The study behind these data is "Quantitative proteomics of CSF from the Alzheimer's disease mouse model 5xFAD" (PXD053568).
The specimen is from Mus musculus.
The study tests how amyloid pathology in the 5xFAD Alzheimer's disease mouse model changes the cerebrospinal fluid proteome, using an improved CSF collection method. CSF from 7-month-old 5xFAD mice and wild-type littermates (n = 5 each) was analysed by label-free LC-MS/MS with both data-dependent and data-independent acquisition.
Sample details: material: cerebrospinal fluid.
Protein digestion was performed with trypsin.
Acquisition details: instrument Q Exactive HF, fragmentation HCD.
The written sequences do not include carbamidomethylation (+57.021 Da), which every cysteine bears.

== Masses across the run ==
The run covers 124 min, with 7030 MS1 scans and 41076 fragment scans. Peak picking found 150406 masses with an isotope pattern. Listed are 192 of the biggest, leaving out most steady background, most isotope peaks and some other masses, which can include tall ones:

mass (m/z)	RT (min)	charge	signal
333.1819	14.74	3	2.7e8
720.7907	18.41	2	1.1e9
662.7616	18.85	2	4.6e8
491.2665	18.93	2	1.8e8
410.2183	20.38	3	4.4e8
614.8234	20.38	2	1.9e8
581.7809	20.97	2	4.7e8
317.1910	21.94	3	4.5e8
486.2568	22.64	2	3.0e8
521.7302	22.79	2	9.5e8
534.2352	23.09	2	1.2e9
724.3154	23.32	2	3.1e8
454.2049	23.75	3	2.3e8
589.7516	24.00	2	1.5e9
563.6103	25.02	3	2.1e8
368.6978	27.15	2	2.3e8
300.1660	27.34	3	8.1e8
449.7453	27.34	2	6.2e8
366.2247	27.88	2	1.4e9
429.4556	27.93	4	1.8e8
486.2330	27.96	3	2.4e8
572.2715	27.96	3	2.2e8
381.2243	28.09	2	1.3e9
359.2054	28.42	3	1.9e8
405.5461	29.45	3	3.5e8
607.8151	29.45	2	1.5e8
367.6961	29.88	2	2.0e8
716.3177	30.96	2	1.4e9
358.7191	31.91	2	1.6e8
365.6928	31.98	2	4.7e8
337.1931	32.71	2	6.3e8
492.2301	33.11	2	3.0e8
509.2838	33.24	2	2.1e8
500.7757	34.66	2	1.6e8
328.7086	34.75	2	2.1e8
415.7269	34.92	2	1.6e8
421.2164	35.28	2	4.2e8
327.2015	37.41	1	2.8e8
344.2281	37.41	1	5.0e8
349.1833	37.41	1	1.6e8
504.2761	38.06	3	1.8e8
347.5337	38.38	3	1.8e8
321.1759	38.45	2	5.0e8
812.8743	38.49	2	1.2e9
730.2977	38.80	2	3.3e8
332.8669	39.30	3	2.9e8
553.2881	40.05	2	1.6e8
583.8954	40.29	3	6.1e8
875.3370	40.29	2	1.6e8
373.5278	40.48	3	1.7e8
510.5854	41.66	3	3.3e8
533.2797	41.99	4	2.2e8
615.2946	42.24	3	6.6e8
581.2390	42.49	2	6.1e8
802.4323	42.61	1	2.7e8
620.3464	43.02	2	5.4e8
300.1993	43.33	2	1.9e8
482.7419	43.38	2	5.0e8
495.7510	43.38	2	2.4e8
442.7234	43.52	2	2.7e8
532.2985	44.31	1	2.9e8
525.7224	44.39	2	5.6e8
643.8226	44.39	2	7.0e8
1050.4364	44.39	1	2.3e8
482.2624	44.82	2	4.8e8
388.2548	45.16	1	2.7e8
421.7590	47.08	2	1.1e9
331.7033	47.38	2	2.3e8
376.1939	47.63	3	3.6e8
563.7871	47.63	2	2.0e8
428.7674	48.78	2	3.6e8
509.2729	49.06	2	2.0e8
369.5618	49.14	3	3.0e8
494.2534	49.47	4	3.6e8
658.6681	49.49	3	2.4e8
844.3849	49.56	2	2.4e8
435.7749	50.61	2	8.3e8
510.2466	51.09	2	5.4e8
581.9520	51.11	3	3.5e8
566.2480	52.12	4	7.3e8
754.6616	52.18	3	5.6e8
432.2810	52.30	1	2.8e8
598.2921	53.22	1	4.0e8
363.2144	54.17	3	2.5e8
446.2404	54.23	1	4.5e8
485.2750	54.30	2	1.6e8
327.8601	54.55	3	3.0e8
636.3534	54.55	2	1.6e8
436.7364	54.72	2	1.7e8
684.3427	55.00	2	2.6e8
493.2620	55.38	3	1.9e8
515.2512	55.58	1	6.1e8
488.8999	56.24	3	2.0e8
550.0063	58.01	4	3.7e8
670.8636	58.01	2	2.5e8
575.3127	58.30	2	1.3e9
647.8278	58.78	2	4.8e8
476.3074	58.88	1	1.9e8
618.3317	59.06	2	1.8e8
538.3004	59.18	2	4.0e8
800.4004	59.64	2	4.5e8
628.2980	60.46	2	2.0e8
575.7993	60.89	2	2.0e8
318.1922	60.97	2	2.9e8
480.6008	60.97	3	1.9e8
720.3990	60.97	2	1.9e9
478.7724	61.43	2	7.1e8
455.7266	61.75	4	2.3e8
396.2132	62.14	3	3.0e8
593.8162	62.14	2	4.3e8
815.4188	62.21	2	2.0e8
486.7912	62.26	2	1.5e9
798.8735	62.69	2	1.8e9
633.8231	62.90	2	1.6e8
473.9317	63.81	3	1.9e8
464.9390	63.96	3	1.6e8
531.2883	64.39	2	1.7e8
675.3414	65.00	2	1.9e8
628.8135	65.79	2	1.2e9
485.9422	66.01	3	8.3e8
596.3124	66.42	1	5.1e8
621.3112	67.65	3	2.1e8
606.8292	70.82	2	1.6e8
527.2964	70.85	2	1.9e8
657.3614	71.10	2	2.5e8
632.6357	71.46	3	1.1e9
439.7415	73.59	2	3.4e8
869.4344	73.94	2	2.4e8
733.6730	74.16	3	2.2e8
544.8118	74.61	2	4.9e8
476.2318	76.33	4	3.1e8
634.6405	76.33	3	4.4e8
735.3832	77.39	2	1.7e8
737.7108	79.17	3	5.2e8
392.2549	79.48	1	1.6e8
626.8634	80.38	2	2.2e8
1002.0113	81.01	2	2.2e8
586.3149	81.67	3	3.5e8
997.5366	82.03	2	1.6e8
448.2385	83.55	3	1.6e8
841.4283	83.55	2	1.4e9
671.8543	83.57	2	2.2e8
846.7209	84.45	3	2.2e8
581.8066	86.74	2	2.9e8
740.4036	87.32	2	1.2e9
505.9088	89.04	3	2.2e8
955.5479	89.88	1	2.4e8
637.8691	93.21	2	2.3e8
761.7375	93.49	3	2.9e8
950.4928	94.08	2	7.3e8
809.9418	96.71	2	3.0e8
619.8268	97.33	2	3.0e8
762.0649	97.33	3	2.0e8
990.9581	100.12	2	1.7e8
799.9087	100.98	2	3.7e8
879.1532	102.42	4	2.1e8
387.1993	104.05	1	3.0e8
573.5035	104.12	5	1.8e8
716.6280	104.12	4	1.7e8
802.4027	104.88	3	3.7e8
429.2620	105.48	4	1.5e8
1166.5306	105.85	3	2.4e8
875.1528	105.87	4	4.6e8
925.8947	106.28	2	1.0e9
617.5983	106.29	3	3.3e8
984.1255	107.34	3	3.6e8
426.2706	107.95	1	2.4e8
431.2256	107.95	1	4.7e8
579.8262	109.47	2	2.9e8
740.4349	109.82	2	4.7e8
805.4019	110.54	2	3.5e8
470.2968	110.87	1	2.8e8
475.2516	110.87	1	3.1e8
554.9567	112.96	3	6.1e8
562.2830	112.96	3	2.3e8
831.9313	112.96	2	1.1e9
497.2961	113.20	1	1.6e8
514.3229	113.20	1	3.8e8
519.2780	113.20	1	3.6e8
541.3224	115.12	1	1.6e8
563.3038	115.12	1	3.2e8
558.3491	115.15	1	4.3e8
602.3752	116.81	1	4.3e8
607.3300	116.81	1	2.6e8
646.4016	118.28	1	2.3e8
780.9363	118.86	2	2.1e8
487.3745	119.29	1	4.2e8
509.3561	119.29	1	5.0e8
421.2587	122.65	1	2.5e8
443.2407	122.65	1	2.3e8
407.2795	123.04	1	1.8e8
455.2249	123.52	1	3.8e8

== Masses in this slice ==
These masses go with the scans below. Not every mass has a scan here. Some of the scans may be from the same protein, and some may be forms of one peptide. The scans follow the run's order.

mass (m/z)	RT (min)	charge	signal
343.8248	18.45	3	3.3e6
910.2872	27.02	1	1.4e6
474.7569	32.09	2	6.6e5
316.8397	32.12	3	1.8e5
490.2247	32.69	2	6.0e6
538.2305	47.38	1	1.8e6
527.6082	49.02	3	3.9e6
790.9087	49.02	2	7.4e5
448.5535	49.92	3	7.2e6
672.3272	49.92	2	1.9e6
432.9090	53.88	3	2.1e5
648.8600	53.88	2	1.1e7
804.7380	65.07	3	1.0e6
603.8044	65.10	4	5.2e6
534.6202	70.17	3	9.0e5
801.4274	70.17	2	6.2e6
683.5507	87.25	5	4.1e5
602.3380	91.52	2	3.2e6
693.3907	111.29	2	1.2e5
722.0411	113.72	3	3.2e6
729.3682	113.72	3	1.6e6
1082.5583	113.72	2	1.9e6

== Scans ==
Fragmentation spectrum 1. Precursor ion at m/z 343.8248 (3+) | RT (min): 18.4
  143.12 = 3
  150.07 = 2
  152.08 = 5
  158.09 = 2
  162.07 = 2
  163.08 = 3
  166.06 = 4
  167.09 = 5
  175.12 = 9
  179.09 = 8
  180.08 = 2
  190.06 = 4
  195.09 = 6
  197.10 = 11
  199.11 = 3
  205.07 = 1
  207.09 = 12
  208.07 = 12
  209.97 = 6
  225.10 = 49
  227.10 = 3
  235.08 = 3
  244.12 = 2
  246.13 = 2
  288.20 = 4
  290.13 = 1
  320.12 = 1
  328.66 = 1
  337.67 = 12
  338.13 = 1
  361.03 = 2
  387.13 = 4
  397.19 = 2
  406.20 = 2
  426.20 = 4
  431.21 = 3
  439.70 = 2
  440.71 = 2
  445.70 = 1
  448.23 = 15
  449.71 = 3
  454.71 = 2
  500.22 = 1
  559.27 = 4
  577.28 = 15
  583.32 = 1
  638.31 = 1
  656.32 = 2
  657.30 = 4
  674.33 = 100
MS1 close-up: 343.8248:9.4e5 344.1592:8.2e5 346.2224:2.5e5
Marked peaks: y1 +R at 175.12; y2 +I at 288.20; y3 +C at 448.23; y4 +E at 577.28; y5 +P at 674.33; y5^2+ at 337.67; y6^2+ +H at 406.20; y7^2+ +S at 449.71; b4^2+ at 227.10; y1-NH3 at 158.09; y3-NH3 at 431.21; y4-H2O at 559.27; y5-H2O at 656.32; y5-NH3 at 657.30; y5-H2O^2+ at 328.66; y6-H2O^2+ at 397.19; y7-H2O^2+ at 440.71; b3-H2O at 338.13; SH-CO internal at 197.10; SH-H2O internal at 207.09; SH internal at 225.10; PEC internal at 387.13; PECI internal at 500.22
Interpretation: MSHPECIR
Confidence in the match: very strong, 99%
Source protein: Inhibitor of carbonic anhydrase (Inhca, Q9DBD0)

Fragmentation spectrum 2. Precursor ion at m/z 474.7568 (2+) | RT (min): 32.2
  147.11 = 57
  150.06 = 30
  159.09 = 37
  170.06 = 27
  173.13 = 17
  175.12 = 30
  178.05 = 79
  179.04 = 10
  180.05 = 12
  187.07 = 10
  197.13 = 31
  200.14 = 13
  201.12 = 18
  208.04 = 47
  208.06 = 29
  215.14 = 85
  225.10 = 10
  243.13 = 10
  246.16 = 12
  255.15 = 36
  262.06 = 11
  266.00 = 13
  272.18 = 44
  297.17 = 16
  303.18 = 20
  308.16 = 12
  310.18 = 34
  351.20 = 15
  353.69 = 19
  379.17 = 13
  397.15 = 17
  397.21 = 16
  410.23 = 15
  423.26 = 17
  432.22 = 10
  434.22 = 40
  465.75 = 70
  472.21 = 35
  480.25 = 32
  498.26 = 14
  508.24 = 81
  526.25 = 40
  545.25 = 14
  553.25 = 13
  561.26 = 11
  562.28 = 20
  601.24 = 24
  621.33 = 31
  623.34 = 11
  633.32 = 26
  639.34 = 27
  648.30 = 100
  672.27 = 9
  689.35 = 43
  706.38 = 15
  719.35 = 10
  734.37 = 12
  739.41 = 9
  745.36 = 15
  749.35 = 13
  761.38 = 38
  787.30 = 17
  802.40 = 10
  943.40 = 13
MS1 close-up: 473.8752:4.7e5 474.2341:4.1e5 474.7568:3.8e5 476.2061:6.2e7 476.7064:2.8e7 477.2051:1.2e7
Marked peaks: y1 +K at 147.11; y2 +Y at 310.18; y3 +I at 423.26; y5 +AE at 623.34; b4 at 397.21; b5 +E at 526.25; b6 +I at 639.34; b7 +Y at 802.40; b3-H2O at 308.16; b5-H2O at 508.24; b6-H2O at 621.33; a5 at 498.26; precursor-H2O^2+ at 465.75
Interpretation: IPDAEIYK
Confidence in the match: strong, 90%
Source protein: Synaptojanin-2 (Synj2, Q9D2G5)

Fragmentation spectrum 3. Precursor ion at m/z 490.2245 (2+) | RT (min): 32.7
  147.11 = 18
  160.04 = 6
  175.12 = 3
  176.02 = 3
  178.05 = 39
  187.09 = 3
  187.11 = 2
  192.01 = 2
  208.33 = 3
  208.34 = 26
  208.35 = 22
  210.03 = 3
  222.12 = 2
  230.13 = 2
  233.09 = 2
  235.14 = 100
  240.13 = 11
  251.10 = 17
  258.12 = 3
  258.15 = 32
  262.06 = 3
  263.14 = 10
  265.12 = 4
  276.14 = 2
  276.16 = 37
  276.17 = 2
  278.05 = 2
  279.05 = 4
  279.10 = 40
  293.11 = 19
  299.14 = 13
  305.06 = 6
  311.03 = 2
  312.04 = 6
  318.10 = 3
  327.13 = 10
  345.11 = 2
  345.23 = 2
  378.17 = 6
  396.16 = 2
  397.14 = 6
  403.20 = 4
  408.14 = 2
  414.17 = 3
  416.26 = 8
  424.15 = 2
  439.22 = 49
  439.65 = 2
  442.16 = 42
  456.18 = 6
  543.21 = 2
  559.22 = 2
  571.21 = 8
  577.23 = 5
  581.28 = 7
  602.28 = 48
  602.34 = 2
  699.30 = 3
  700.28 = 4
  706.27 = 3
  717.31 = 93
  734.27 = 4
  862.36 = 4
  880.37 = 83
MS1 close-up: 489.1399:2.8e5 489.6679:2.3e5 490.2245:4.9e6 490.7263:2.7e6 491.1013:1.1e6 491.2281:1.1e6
Marked peaks: y1 +K at 147.11; y2 +E at 276.16; y3 +Y at 439.22; y4 +Y at 602.28; y5 +D at 717.31; y6 +Y at 880.37; b2 +VY at 263.14; b3 +D at 378.17; y2-H2O at 258.15; y5-H2O at 699.30; y5-NH3 at 700.28; y6-H2O at 862.36; a2 at 235.14; YD-CO internal at 251.10; YE-CO internal at 265.12; YD internal at 279.10; YE internal at 293.11; YY-CO internal at 299.14; YY internal at 327.13; YDY internal at 442.16; YYE internal at 456.18; DYYE internal at 571.21
Interpretation: VYDYYEK
Confidence in the match: very strong, 99%
Source protein: Alpha-2-macroglobulin-P (A2m, Q6GQT1)

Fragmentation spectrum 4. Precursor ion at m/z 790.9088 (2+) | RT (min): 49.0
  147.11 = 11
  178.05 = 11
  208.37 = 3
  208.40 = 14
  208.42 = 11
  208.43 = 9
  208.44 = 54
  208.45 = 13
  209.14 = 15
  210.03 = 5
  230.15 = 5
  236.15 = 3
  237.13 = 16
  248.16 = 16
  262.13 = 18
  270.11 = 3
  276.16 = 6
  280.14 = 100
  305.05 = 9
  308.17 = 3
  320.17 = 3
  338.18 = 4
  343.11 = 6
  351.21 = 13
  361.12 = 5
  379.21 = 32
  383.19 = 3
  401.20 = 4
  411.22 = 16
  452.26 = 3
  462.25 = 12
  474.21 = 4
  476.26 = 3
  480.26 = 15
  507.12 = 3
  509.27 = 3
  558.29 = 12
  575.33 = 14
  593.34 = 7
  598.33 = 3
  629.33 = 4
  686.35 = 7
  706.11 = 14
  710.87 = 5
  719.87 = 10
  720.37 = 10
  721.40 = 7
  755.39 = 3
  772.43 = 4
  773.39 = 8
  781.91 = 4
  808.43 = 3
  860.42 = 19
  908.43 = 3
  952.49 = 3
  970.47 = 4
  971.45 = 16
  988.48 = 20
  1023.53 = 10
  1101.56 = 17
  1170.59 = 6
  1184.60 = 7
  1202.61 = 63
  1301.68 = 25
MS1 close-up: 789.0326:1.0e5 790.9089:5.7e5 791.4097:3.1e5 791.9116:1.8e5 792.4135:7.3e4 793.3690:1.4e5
Marked peaks: y1 +K at 147.11; y2 +T at 248.16; y3 +Y at 411.22; y4 +F at 558.29; y5 +A at 629.33; y6 +G at 686.35; y7 +S at 773.39; y8 +S at 860.42; y9 +Q at 988.48; y10 +I at 1101.56; y11 +T at 1202.61; y12 +V at 1301.68; y13^2+ +H at 719.87; y14^2+ +A at 755.39; b3 +AAH at 280.14; b4 +V at 379.21; b5 +T at 480.26; b6 +I at 593.34; b7 +Q at 721.40; b8 +S at 808.43; b10 +SG at 952.49; b11 +A at 1023.53; b12 +F at 1170.59; y2-H2O at 230.15; y9-H2O at 970.47; y9-NH3 at 971.45; y11-H2O at 1184.60; y13-H2O^2+ at 710.87; b3-H2O at 262.13; b5-H2O at 462.25; b6-H2O at 575.33; a4 at 351.21; a5 at 452.26; precursor-H2O^2+ at 781.91; HV-CO internal at 209.14; HV internal at 237.13; AHV internal at 308.17; HVT-H2O internal at 320.17; HVT internal at 338.18; y13^2+ M+1 at 720.37
Interpretation: AAHVTIQSSGAFYTK
Confidence in the match: very strong, 99%
Source protein: Alpha-2-macroglobulin-P (A2m, Q6GQT1)

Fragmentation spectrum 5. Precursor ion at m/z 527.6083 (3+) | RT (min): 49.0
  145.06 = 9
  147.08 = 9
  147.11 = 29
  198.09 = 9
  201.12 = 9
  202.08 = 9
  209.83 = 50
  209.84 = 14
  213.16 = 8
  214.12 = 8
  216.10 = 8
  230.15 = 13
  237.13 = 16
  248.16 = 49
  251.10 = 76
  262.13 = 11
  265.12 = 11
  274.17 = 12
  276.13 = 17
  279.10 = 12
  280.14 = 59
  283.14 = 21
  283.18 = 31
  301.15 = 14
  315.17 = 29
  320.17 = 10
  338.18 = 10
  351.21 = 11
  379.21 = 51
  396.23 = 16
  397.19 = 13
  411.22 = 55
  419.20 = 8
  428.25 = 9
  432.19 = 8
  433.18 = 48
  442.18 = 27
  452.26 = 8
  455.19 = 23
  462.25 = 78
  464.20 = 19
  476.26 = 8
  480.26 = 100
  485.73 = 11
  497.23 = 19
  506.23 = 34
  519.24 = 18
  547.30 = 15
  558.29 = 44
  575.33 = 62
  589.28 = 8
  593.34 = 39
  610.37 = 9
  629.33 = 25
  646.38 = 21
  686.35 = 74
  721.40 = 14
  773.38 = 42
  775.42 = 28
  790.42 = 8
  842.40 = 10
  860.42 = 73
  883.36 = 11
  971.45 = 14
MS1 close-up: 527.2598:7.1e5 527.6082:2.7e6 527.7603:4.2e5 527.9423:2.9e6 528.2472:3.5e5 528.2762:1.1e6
Same neutral mass as scan 4, at another charge and at about the same time. The peaks in common include scan 4's y1, y2, y3, y4, y5, y6, y7 and y8.
Marked peaks: y1 +K at 147.11; y2 +T at 248.16; y3 +Y at 411.22; y4 +F at 558.29; y5 +A at 629.33; y5^2+ at 315.17; y6 +G at 686.35; y7 +S at 773.38; y8 +S at 860.42; b3 +AAH at 280.14; b4 +V at 379.21; b5 +T at 480.26; b6 +I at 593.34; b7 +Q at 721.40; y2-H2O at 230.15; y8-H2O at 842.40; y9-NH3 at 971.45; y9-H2O^2+ at 485.73; b3-H2O at 262.13; b5-H2O at 462.25; b6-H2O at 575.33; b8-H2O at 790.42; a4 at 351.21; a5 at 452.26; SG internal at 145.06; QS-H2O internal at 198.09; VT internal at 201.12; QS internal at 216.10; HV internal at 237.13; YT internal at 265.12; GAF internal at 276.13; HVT-H2O internal at 320.17; HVT internal at 338.18
Interpretation: AAHVTIQSSGAFYTK
Confidence in the match: very strong, 99%
Source protein: Alpha-2-macroglobulin-P (A2m, Q6GQT1)

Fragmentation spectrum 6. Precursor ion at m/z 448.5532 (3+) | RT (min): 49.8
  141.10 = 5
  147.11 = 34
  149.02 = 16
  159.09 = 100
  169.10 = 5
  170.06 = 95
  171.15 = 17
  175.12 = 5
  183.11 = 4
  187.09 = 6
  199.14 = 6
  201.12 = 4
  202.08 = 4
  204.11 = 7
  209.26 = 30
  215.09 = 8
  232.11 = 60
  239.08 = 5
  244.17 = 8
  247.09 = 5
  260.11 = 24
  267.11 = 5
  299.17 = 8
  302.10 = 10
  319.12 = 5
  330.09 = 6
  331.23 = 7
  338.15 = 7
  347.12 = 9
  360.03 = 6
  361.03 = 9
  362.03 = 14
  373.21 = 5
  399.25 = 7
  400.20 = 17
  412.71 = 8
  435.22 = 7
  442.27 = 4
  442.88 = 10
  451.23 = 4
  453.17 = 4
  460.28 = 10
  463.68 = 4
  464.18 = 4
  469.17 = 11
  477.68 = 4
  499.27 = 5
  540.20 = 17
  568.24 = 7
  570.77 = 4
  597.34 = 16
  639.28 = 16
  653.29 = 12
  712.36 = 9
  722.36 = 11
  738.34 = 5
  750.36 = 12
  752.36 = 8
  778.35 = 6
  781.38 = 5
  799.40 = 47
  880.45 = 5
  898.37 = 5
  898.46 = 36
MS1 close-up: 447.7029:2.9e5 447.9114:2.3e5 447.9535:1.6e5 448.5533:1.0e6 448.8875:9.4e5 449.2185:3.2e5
Marked peaks: y1 +K at 147.11; y3 +AI at 331.23; y4 +E at 460.28; y5 +H at 597.34; y5^2+ at 299.17; y6 +D at 712.36; y7 +S at 799.40; y7^2+ at 400.20; y8 +V at 898.46; y9^2+ +V at 499.27; b2 +WC at 347.12; y4-H2O at 442.27; y7-H2O at 781.38; y8-H2O at 880.45; y10-NH3^2+ at 570.77; a2 at 319.12; precursor-NH3^3+ at 442.88; HEA internal at 338.15; HEAI internal at 451.23; DHEA internal at 453.17; SDHE internal at 469.17; immonium W at 159.09
Interpretation: WCVVSDHEAIK
Confidence in the match: very strong, 99%
Source protein: a variant or close relative of Inhibitor of carbonic anhydrase (Inhca, Q9DBD0)

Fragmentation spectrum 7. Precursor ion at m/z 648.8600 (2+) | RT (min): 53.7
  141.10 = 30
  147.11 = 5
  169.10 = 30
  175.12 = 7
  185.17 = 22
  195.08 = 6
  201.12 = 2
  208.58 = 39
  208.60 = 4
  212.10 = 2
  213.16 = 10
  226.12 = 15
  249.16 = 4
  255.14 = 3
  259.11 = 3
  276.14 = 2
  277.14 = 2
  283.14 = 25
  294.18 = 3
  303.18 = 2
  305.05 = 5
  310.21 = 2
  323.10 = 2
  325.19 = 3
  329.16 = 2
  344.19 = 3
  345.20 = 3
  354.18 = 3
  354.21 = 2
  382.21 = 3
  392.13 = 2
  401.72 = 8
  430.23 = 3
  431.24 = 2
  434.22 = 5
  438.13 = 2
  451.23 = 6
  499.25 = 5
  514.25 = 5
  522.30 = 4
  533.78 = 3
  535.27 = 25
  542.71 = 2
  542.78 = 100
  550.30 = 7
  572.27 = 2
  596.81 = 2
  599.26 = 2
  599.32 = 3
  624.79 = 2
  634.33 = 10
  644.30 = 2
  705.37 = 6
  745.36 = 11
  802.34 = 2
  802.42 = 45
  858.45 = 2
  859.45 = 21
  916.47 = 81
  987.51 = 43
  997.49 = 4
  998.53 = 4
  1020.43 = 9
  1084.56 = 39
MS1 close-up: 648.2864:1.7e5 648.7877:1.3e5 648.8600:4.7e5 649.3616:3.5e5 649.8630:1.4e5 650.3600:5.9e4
Marked peaks: y1 +R at 175.12; y3 +CV at 434.22; y4 +T at 535.27; y5 +V at 634.33; y6 +A at 705.37; y7 +P at 802.42; y7^2+ at 401.72; y8 +G at 859.45; y8^2+ at 430.23; y9 +G at 916.47; y10 +A at 987.51; y11 +P at 1084.56; y11^2+ at 542.78; y12^2+ +L at 599.32; b2 +VL at 213.16; b3 +P at 310.21; y11-H2O^2+ at 533.78; a2 at 185.17; PA-CO internal at 141.10; PA internal at 169.10; VT internal at 201.12; GGP internal at 212.10; PAG internal at 226.12; PAGG internal at 283.14; GPAV internal at 325.19; PAGGPA internal at 451.23
Interpretation: VLPAGGPAVTCVR
Confidence in the match: very strong, 99%
Source protein: Inhibitor of carbonic anhydrase (Inhca, Q9DBD0)

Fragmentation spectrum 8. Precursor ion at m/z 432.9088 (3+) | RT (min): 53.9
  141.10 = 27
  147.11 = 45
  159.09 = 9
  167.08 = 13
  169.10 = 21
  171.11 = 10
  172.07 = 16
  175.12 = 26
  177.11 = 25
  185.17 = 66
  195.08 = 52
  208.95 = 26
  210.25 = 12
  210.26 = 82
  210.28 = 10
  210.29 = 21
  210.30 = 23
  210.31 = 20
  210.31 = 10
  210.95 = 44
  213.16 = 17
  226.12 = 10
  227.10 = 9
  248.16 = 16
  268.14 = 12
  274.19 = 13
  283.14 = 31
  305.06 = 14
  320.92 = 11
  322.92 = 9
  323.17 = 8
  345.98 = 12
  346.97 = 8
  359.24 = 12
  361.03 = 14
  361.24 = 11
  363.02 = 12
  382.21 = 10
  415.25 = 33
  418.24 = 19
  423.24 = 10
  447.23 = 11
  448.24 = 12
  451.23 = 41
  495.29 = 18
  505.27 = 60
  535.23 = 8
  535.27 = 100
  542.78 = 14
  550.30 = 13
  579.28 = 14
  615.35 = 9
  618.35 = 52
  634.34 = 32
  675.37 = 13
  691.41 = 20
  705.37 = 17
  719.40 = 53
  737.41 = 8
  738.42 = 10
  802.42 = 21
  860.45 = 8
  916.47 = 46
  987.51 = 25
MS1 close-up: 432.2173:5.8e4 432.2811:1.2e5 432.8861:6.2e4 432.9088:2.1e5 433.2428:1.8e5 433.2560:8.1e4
Same neutral mass as scan 7, at another charge and at about the same time. Shared peaks include that scan's y1, y4, y5, y6, y7, y9, y10 and y11^2+.
Marked peaks: y1 +R at 175.12; y2 +V at 274.19; y4 +TC at 535.27; y4^2+ at 268.14; y5 +V at 634.34; y6 +A at 705.37; y7 +P at 802.42; y9 +GG at 916.47; y10 +A at 987.51; y11^2+ +P at 542.78; b2 +VL at 213.16; b6 at 495.29; a2 at 185.17; PAG internal at 226.12; PAGG internal at 283.14; PAGGPA internal at 451.23
Interpretation: VLPAGGPAVTCVR
Confidence in the match: very strong, 99%
Source protein: Inhibitor of carbonic anhydrase (Inhca, Q9DBD0)

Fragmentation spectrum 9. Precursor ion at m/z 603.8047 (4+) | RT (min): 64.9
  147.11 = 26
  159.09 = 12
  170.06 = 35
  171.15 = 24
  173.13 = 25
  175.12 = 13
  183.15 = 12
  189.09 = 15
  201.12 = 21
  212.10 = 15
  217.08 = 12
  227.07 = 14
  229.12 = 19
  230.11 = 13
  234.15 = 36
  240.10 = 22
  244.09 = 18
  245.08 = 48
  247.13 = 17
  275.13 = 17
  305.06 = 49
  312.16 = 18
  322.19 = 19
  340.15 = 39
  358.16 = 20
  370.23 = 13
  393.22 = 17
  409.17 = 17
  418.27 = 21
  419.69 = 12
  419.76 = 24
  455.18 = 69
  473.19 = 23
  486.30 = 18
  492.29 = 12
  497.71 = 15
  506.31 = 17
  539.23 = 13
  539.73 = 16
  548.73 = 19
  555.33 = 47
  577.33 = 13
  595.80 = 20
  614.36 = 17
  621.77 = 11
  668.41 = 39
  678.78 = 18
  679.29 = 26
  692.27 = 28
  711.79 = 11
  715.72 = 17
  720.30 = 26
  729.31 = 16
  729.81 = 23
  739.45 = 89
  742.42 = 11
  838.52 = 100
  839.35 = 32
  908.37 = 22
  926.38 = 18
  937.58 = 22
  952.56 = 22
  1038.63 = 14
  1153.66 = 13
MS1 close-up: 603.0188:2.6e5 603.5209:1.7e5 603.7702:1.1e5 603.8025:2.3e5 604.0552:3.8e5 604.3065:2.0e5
Marked peaks: y1 +K at 147.11; y2 +S at 234.15; y4 +AL at 418.27; y5 +H at 555.33; y6 +L at 668.41; y7 +A at 739.45; y7^2+ at 370.23; y8 +V at 838.52; y8^2+ at 419.76; y9 +V at 937.58; y10 +T at 1038.63; y11 +D at 1153.66; y11^2+ at 577.33; y4-NH3^2+ at 201.12; b2-NH3 at 240.10; b7-NH3 at 692.27; b8-NH3 at 839.35; b8-H2O^2+ at 419.69; b9-NH3 at 926.38; b13-H2O^2+ at 678.78; b14-H2O^2+ at 729.31; ST internal at 189.09; TQ-H2O internal at 212.10; DT internal at 217.08; TQ internal at 230.11; QD internal at 244.09; ALH internal at 322.19; ALHA internal at 393.22; b13-H2O^2+ M+1 at 679.29; b14-H2O^2+ M+1 at 729.81
Interpretation: QQNSHGGFSSTQDTVVALHALSK
Confidence in the match: strong, 90%
Source protein: Alpha-2-macroglobulin-P (A2m, Q6GQT1)

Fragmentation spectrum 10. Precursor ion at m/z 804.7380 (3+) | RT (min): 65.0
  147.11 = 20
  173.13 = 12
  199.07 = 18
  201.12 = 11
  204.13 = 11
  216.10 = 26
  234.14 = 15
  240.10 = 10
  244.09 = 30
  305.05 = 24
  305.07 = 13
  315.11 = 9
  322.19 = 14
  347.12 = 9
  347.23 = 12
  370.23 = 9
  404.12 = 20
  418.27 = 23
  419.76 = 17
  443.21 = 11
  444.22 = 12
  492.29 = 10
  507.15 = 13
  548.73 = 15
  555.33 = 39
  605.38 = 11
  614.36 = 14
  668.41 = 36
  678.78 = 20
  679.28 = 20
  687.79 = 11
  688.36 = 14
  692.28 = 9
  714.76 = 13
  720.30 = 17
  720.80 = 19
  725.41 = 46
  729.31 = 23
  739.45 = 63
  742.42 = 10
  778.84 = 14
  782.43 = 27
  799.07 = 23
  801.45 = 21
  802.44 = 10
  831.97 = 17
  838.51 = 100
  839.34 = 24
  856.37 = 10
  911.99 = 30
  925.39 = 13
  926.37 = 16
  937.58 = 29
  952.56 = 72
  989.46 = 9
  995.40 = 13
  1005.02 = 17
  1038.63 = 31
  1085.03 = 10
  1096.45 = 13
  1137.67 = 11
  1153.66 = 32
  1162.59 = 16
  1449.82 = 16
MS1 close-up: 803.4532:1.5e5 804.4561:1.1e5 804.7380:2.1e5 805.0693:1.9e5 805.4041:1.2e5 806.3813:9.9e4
The same neutral mass as scan 9, at another charge and at about the same time. Shared peaks include scan 9's y6, y7, y7^2+, y8, y8^2+, y9, y10 and y11.
Marked peaks: y1 +K at 147.11; y2 +S at 234.14; y3 +L at 347.23; y4 +A at 418.27; y5 +H at 555.33; y6 +L at 668.41; y7 +A at 739.45; y7^2+ at 370.23; y8 +V at 838.51; y8^2+ at 419.76; y9 +V at 937.58; y10 +T at 1038.63; y11 +D at 1153.66; b8 at 856.37; b13^2+ at 687.79; y4-NH3^2+ at 201.12; b2-NH3 at 240.10; b7-NH3 at 692.28; b8-NH3 at 839.34; b9-H2O at 925.39; b9-NH3 at 926.37; b13-H2O^2+ at 678.78; b14-H2O^2+ at 729.31; b15-H2O^2+ at 778.84; b19-NH3^2+ at 989.46; precursor-NH3^3+ at 799.07; QD-CO internal at 216.10; QD internal at 244.09; ALH internal at 322.19; b13-H2O^2+ M+1 at 679.28
Interpretation: QQNSHGGFSSTQDTVVALHALSK
Confidence in the match: very strong, 99%
Source protein: Alpha-2-macroglobulin-P (A2m, Q6GQT1)

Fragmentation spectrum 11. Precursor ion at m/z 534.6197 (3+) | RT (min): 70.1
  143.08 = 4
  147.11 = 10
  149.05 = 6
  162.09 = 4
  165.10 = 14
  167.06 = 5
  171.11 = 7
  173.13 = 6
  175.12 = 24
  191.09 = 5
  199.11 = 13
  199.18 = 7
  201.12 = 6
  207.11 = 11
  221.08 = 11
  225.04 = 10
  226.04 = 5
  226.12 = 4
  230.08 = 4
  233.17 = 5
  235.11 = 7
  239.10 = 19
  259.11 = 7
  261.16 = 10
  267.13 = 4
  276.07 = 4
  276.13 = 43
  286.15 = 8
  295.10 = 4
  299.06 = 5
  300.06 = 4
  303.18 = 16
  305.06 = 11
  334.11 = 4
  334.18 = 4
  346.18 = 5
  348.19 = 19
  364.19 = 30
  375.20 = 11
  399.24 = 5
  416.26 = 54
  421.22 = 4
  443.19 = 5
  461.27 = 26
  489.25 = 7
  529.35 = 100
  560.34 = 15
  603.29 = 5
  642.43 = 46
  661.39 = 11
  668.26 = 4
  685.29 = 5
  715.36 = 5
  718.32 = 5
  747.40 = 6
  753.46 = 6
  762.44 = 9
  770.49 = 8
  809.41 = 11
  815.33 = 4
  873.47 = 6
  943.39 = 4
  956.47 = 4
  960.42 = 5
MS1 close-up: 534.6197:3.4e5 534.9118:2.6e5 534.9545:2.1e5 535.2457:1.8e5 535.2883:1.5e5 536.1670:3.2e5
Marked peaks: y1 +R at 175.12; y2 +Q at 303.18; y3 +L at 416.26; y4 +L at 529.35; y5 +L at 642.43; y6 +Q at 770.49; b2 +FQ at 276.13; b3 +V at 375.20; b4 +N at 489.25; b5 +N at 603.29; b6 +D at 718.32; b8 +NQ at 960.42; y2-NH3 at 286.15; y3-NH3 at 399.24; y6-NH3 at 753.46; b2-NH3 at 259.11; b7-NH3 at 815.33; b8-NH3 at 943.39; ND internal at 230.08; VNND internal at 443.19
Interpretation: FQVNNDNQLLLQR
Confidence in the match: very strong, 99%
Source protein: Alpha-2-macroglobulin-P (A2m, Q6GQT1)

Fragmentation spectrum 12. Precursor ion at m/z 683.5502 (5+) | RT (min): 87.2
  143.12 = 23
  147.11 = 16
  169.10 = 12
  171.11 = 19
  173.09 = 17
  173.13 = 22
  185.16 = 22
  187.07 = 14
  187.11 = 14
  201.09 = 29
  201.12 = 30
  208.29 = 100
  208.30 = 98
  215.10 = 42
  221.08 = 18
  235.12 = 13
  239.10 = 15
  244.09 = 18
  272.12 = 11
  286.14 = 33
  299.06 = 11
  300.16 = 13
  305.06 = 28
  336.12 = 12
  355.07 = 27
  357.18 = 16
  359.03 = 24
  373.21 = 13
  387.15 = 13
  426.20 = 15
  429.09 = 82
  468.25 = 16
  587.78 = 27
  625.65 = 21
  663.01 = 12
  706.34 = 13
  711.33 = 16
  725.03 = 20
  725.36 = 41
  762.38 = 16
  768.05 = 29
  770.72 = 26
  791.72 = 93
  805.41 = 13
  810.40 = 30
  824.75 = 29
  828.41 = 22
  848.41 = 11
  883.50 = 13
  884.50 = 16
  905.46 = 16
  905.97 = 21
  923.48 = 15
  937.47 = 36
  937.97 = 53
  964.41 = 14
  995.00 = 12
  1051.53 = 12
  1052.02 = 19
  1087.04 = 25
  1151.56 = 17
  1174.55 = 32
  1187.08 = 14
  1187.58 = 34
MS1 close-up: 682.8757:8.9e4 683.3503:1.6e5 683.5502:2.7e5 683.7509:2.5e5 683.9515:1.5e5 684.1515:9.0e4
Marked peaks: y1 +K at 147.11; y8 at 964.41; y10 +PI at 1174.55; y10^2+ at 587.78; y16^2+ at 937.47; y17^3+ +L at 663.01; y18^2+ +D at 1051.53; y19^2+ +A at 1087.04; y19^3+ at 725.03; y20^2+ +E at 1151.56; y20^3+ at 768.05; y21^2+ +A at 1187.08; y21^3+ at 791.72; y22^3+ +V at 824.75; b2 +VD at 215.10; b3 +A at 286.14; b9 at 828.41; b5-H2O at 468.25; b9-H2O at 810.40; b10-H2O at 923.48; a2 at 187.11; DGA internal at 244.09; VDG internal at 272.12; VAE internal at 300.16; DGAL internal at 357.18; AEAD internal at 387.15; y19^3+ M+1 at 725.36; y16^2+ M+1 at 937.97; y18^2+ M+1 at 1052.02; y21^2+ M+1 at 1187.58
Interpretation: VDAVTVDGALVAEADLPHHSLKPIM[Oxidation]AEYYGSK with an M+1 precursor
Confidence in the match: strong, 90%
Source protein: Inhibitor of carbonic anhydrase (Inhca, Q9DBD0)

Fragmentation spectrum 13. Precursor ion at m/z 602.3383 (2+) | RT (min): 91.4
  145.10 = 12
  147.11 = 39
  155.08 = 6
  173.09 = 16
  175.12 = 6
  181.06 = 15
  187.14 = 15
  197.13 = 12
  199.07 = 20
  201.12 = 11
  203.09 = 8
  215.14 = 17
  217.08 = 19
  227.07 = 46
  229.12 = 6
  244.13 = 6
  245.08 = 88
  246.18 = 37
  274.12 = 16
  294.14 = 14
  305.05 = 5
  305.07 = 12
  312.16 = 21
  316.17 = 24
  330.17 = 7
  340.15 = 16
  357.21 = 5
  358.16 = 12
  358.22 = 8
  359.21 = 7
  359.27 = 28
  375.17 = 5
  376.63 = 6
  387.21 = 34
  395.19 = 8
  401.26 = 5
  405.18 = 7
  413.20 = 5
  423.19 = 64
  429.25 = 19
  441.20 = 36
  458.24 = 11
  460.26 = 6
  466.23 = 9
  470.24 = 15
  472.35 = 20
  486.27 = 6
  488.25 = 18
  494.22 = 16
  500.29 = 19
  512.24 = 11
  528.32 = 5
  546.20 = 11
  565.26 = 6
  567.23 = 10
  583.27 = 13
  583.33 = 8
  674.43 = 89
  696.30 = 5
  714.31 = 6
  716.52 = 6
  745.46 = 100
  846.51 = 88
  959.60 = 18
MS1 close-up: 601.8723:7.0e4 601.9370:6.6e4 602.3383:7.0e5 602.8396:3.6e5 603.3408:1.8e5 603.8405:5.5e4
Marked peaks: y1 +K at 147.11; y2 +V at 246.18; y3 +I at 359.27; y4 +L at 472.35; y6 +AM at 674.43; y7 +A at 745.46; y8 +T at 846.51; y9 +L at 959.60; b2 +ED at 245.08; b3 +L at 358.16; b2-H2O at 227.07; b3-H2O at 340.15; b4-H2O at 441.20; b5-H2O at 512.24; b6-H2O at 583.27; b7-H2O at 714.31; a2 at 217.08; a3 at 330.17; TA-CO internal at 145.10; TA-H2O internal at 155.08; TA internal at 173.09; LT-CO internal at 187.14; LT-H2O internal at 197.13; DL-CO internal at 201.12; AM internal at 203.09; LT internal at 215.14; DL internal at 229.12; TAA internal at 244.13; AAM internal at 274.12; AML internal at 316.17; LTAA internal at 357.21; MLI internal at 358.22; TAAM internal at 375.17; AAML internal at 387.21; AMLI internal at 429.25
Interpretation: EDLTAAMLIVK
Confidence in the match: very strong, 99%
Source protein: Alpha-2-macroglobulin-P (A2m, Q6GQT1)

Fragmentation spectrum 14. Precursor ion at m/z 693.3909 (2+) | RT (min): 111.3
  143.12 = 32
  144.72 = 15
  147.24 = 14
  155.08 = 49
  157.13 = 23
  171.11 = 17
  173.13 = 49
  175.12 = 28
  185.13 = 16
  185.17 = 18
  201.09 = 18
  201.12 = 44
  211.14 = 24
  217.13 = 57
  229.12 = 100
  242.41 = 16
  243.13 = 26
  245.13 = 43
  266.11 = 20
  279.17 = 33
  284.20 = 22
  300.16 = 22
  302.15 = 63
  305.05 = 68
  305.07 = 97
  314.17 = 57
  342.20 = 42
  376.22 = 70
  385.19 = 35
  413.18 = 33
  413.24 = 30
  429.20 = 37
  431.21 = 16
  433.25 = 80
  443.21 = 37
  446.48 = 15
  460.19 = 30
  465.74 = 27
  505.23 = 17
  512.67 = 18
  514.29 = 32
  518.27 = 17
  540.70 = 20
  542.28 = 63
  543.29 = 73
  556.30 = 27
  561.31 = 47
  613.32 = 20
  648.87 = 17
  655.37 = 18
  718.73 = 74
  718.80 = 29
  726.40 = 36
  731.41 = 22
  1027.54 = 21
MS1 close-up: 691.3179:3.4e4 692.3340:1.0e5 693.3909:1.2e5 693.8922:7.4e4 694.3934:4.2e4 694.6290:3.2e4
Marked peaks: y2 +FI at 279.17; y3 +P at 376.22; y4 +G at 433.25; y5 +Q at 561.31; y7 +AV at 731.41; b2 +VE at 229.12; b3 +I at 342.20; b5 +EA at 542.28; b6 +I at 655.37; b7 +A at 726.40; y10-NH3 at 1027.54; a2 at 201.12; a5 at 514.29; IAV internal at 284.20; GPF internal at 302.15; IEA internal at 314.17; EIEA internal at 443.21
Interpretation: VEIEAIAVQGPFI
Confidence in the match: very strong, 99%
Source protein: 2-iminobutanoate/2-iminopropanoate deaminase (Rida, P52760)

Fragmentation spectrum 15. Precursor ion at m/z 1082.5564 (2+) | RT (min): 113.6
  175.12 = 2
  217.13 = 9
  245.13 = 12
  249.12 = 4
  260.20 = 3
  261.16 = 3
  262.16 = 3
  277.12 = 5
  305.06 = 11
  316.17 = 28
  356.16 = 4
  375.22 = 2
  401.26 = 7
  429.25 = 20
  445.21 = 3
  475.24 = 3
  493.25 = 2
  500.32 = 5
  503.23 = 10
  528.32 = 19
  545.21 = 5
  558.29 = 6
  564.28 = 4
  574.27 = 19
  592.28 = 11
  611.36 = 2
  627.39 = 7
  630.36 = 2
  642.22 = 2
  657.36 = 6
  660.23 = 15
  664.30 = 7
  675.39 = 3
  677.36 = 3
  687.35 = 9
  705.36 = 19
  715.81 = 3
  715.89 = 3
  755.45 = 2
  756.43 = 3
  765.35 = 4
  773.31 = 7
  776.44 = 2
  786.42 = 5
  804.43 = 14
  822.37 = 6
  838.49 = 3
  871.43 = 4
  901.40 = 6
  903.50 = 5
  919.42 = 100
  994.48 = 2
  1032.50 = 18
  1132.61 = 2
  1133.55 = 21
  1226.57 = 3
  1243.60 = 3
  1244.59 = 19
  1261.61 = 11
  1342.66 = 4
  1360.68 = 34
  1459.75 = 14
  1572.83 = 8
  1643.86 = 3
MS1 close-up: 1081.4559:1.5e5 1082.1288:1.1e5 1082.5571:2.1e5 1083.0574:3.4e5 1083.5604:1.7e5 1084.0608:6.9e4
Marked peaks: y2 +LK at 260.20; y3 +D at 375.22; y5 +CE at 664.30; y6 +T at 765.35; y7 +G at 822.37; y8 +P at 919.42; y9 +L at 1032.50; y10 +T at 1133.55; y11 +Q at 1261.61; y12 +V at 1360.68; y13 +V at 1459.75; y14 +L at 1572.83; y15 +A at 1643.86; b2 +EF at 277.12; b5 +PFA at 592.28; b6 +L at 705.36; b7 +V at 804.43; b8 +V at 903.50; b10 +QT at 1132.61; y8-H2O at 901.40; y11-H2O at 1243.60; y11-NH3 at 1244.59; y12-H2O at 1342.66; b3-H2O at 356.16; b4-H2O at 503.23; b5-H2O at 574.27; b6-H2O at 687.35; b7-H2O at 786.42; a2 at 249.12; a5 at 564.28; a6 at 677.36; a7 at 776.44; FP-CO internal at 217.13; FP internal at 245.13; PFA internal at 316.17; PFAL internal at 429.25; PFALV internal at 528.32; PGTCE internal at 545.21; PFALVV internal at 627.39; PGTCED internal at 660.23
Interpretation: EFPFALVVQTLPGTCEDLK
Confidence in the match: very strong, 99%
Source protein: Alpha-2-macroglobulin-P (A2m, Q6GQT1)

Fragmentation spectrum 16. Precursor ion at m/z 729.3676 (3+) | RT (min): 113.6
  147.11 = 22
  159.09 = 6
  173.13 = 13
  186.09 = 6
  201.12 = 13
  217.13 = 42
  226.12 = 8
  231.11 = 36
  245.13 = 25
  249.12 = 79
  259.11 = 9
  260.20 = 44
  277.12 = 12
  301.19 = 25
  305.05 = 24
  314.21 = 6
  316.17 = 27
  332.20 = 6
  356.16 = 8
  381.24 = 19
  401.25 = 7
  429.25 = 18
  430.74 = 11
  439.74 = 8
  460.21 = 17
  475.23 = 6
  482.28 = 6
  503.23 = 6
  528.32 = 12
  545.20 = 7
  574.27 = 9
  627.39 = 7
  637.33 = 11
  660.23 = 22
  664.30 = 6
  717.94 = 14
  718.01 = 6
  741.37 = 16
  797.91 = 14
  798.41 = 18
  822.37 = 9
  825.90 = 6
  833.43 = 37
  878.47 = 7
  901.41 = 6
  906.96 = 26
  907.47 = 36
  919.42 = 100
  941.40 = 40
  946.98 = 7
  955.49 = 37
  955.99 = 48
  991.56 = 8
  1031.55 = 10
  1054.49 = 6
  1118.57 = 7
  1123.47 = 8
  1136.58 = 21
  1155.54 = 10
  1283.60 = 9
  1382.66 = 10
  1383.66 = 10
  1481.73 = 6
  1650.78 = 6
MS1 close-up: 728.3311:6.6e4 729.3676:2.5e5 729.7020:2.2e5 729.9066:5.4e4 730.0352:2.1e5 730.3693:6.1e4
Marked peaks: nothing assigned
Interpretation: no peptide assigned

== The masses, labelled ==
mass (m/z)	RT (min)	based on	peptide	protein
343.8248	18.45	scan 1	MSHPECIR	Inhca
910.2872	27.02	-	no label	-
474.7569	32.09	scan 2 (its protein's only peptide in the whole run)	IPDAEIYK	Synj2 (rests on one peptide)
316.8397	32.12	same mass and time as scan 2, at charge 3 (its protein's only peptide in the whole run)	IPDAEIYK	Synj2 (rests on one peptide)
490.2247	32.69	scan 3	VYDYYEK	A2m
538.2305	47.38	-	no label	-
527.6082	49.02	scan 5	AAHVTIQSSGAFYTK	A2m
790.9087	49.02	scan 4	AAHVTIQSSGAFYTK	A2m
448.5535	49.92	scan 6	WCVVSDHEAIK	a variant or close relative of Inhca
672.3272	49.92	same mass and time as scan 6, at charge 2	WCVVSDHEAIK	a variant or close relative of Inhca
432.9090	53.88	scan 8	VLPAGGPAVTCVR	Inhca
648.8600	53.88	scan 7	VLPAGGPAVTCVR	Inhca
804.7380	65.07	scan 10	QQNSHGGFSSTQDTVVALHALSK	A2m
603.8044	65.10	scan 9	QQNSHGGFSSTQDTVVALHALSK	A2m
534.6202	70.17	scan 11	FQVNNDNQLLLQR	A2m
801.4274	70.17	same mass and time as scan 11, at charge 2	FQVNNDNQLLLQR	A2m
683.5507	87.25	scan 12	VDAVTVDGALVAEADLPHHSLKPIM[Oxidation]AEYYGSK with an M+1 precursor	Inhca
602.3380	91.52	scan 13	EDLTAAMLIVK	A2m
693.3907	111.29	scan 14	VEIEAIAVQGPFI	Rida
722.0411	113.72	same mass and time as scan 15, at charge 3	EFPFALVVQTLPGTCEDLK	A2m
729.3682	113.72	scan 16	no label	-
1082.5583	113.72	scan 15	EFPFALVVQTLPGTCEDLK	A2m

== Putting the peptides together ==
- Scans 1, 6, 7, 8 and 12: 4 peptides of Inhibitor of carbonic anhydrase (Inhca, Q9DBD0) or of its close relatives.
- Scans 3, 4, 5, 9, 10, 11, 13 and 15: 6 peptides of Alpha-2-macroglobulin-P (A2m, Q6GQT1). These scans cover residues 1226-1236, 1241-1263, 1275-1302, 1338-1356 and 1449-1455 of its 1474 residues.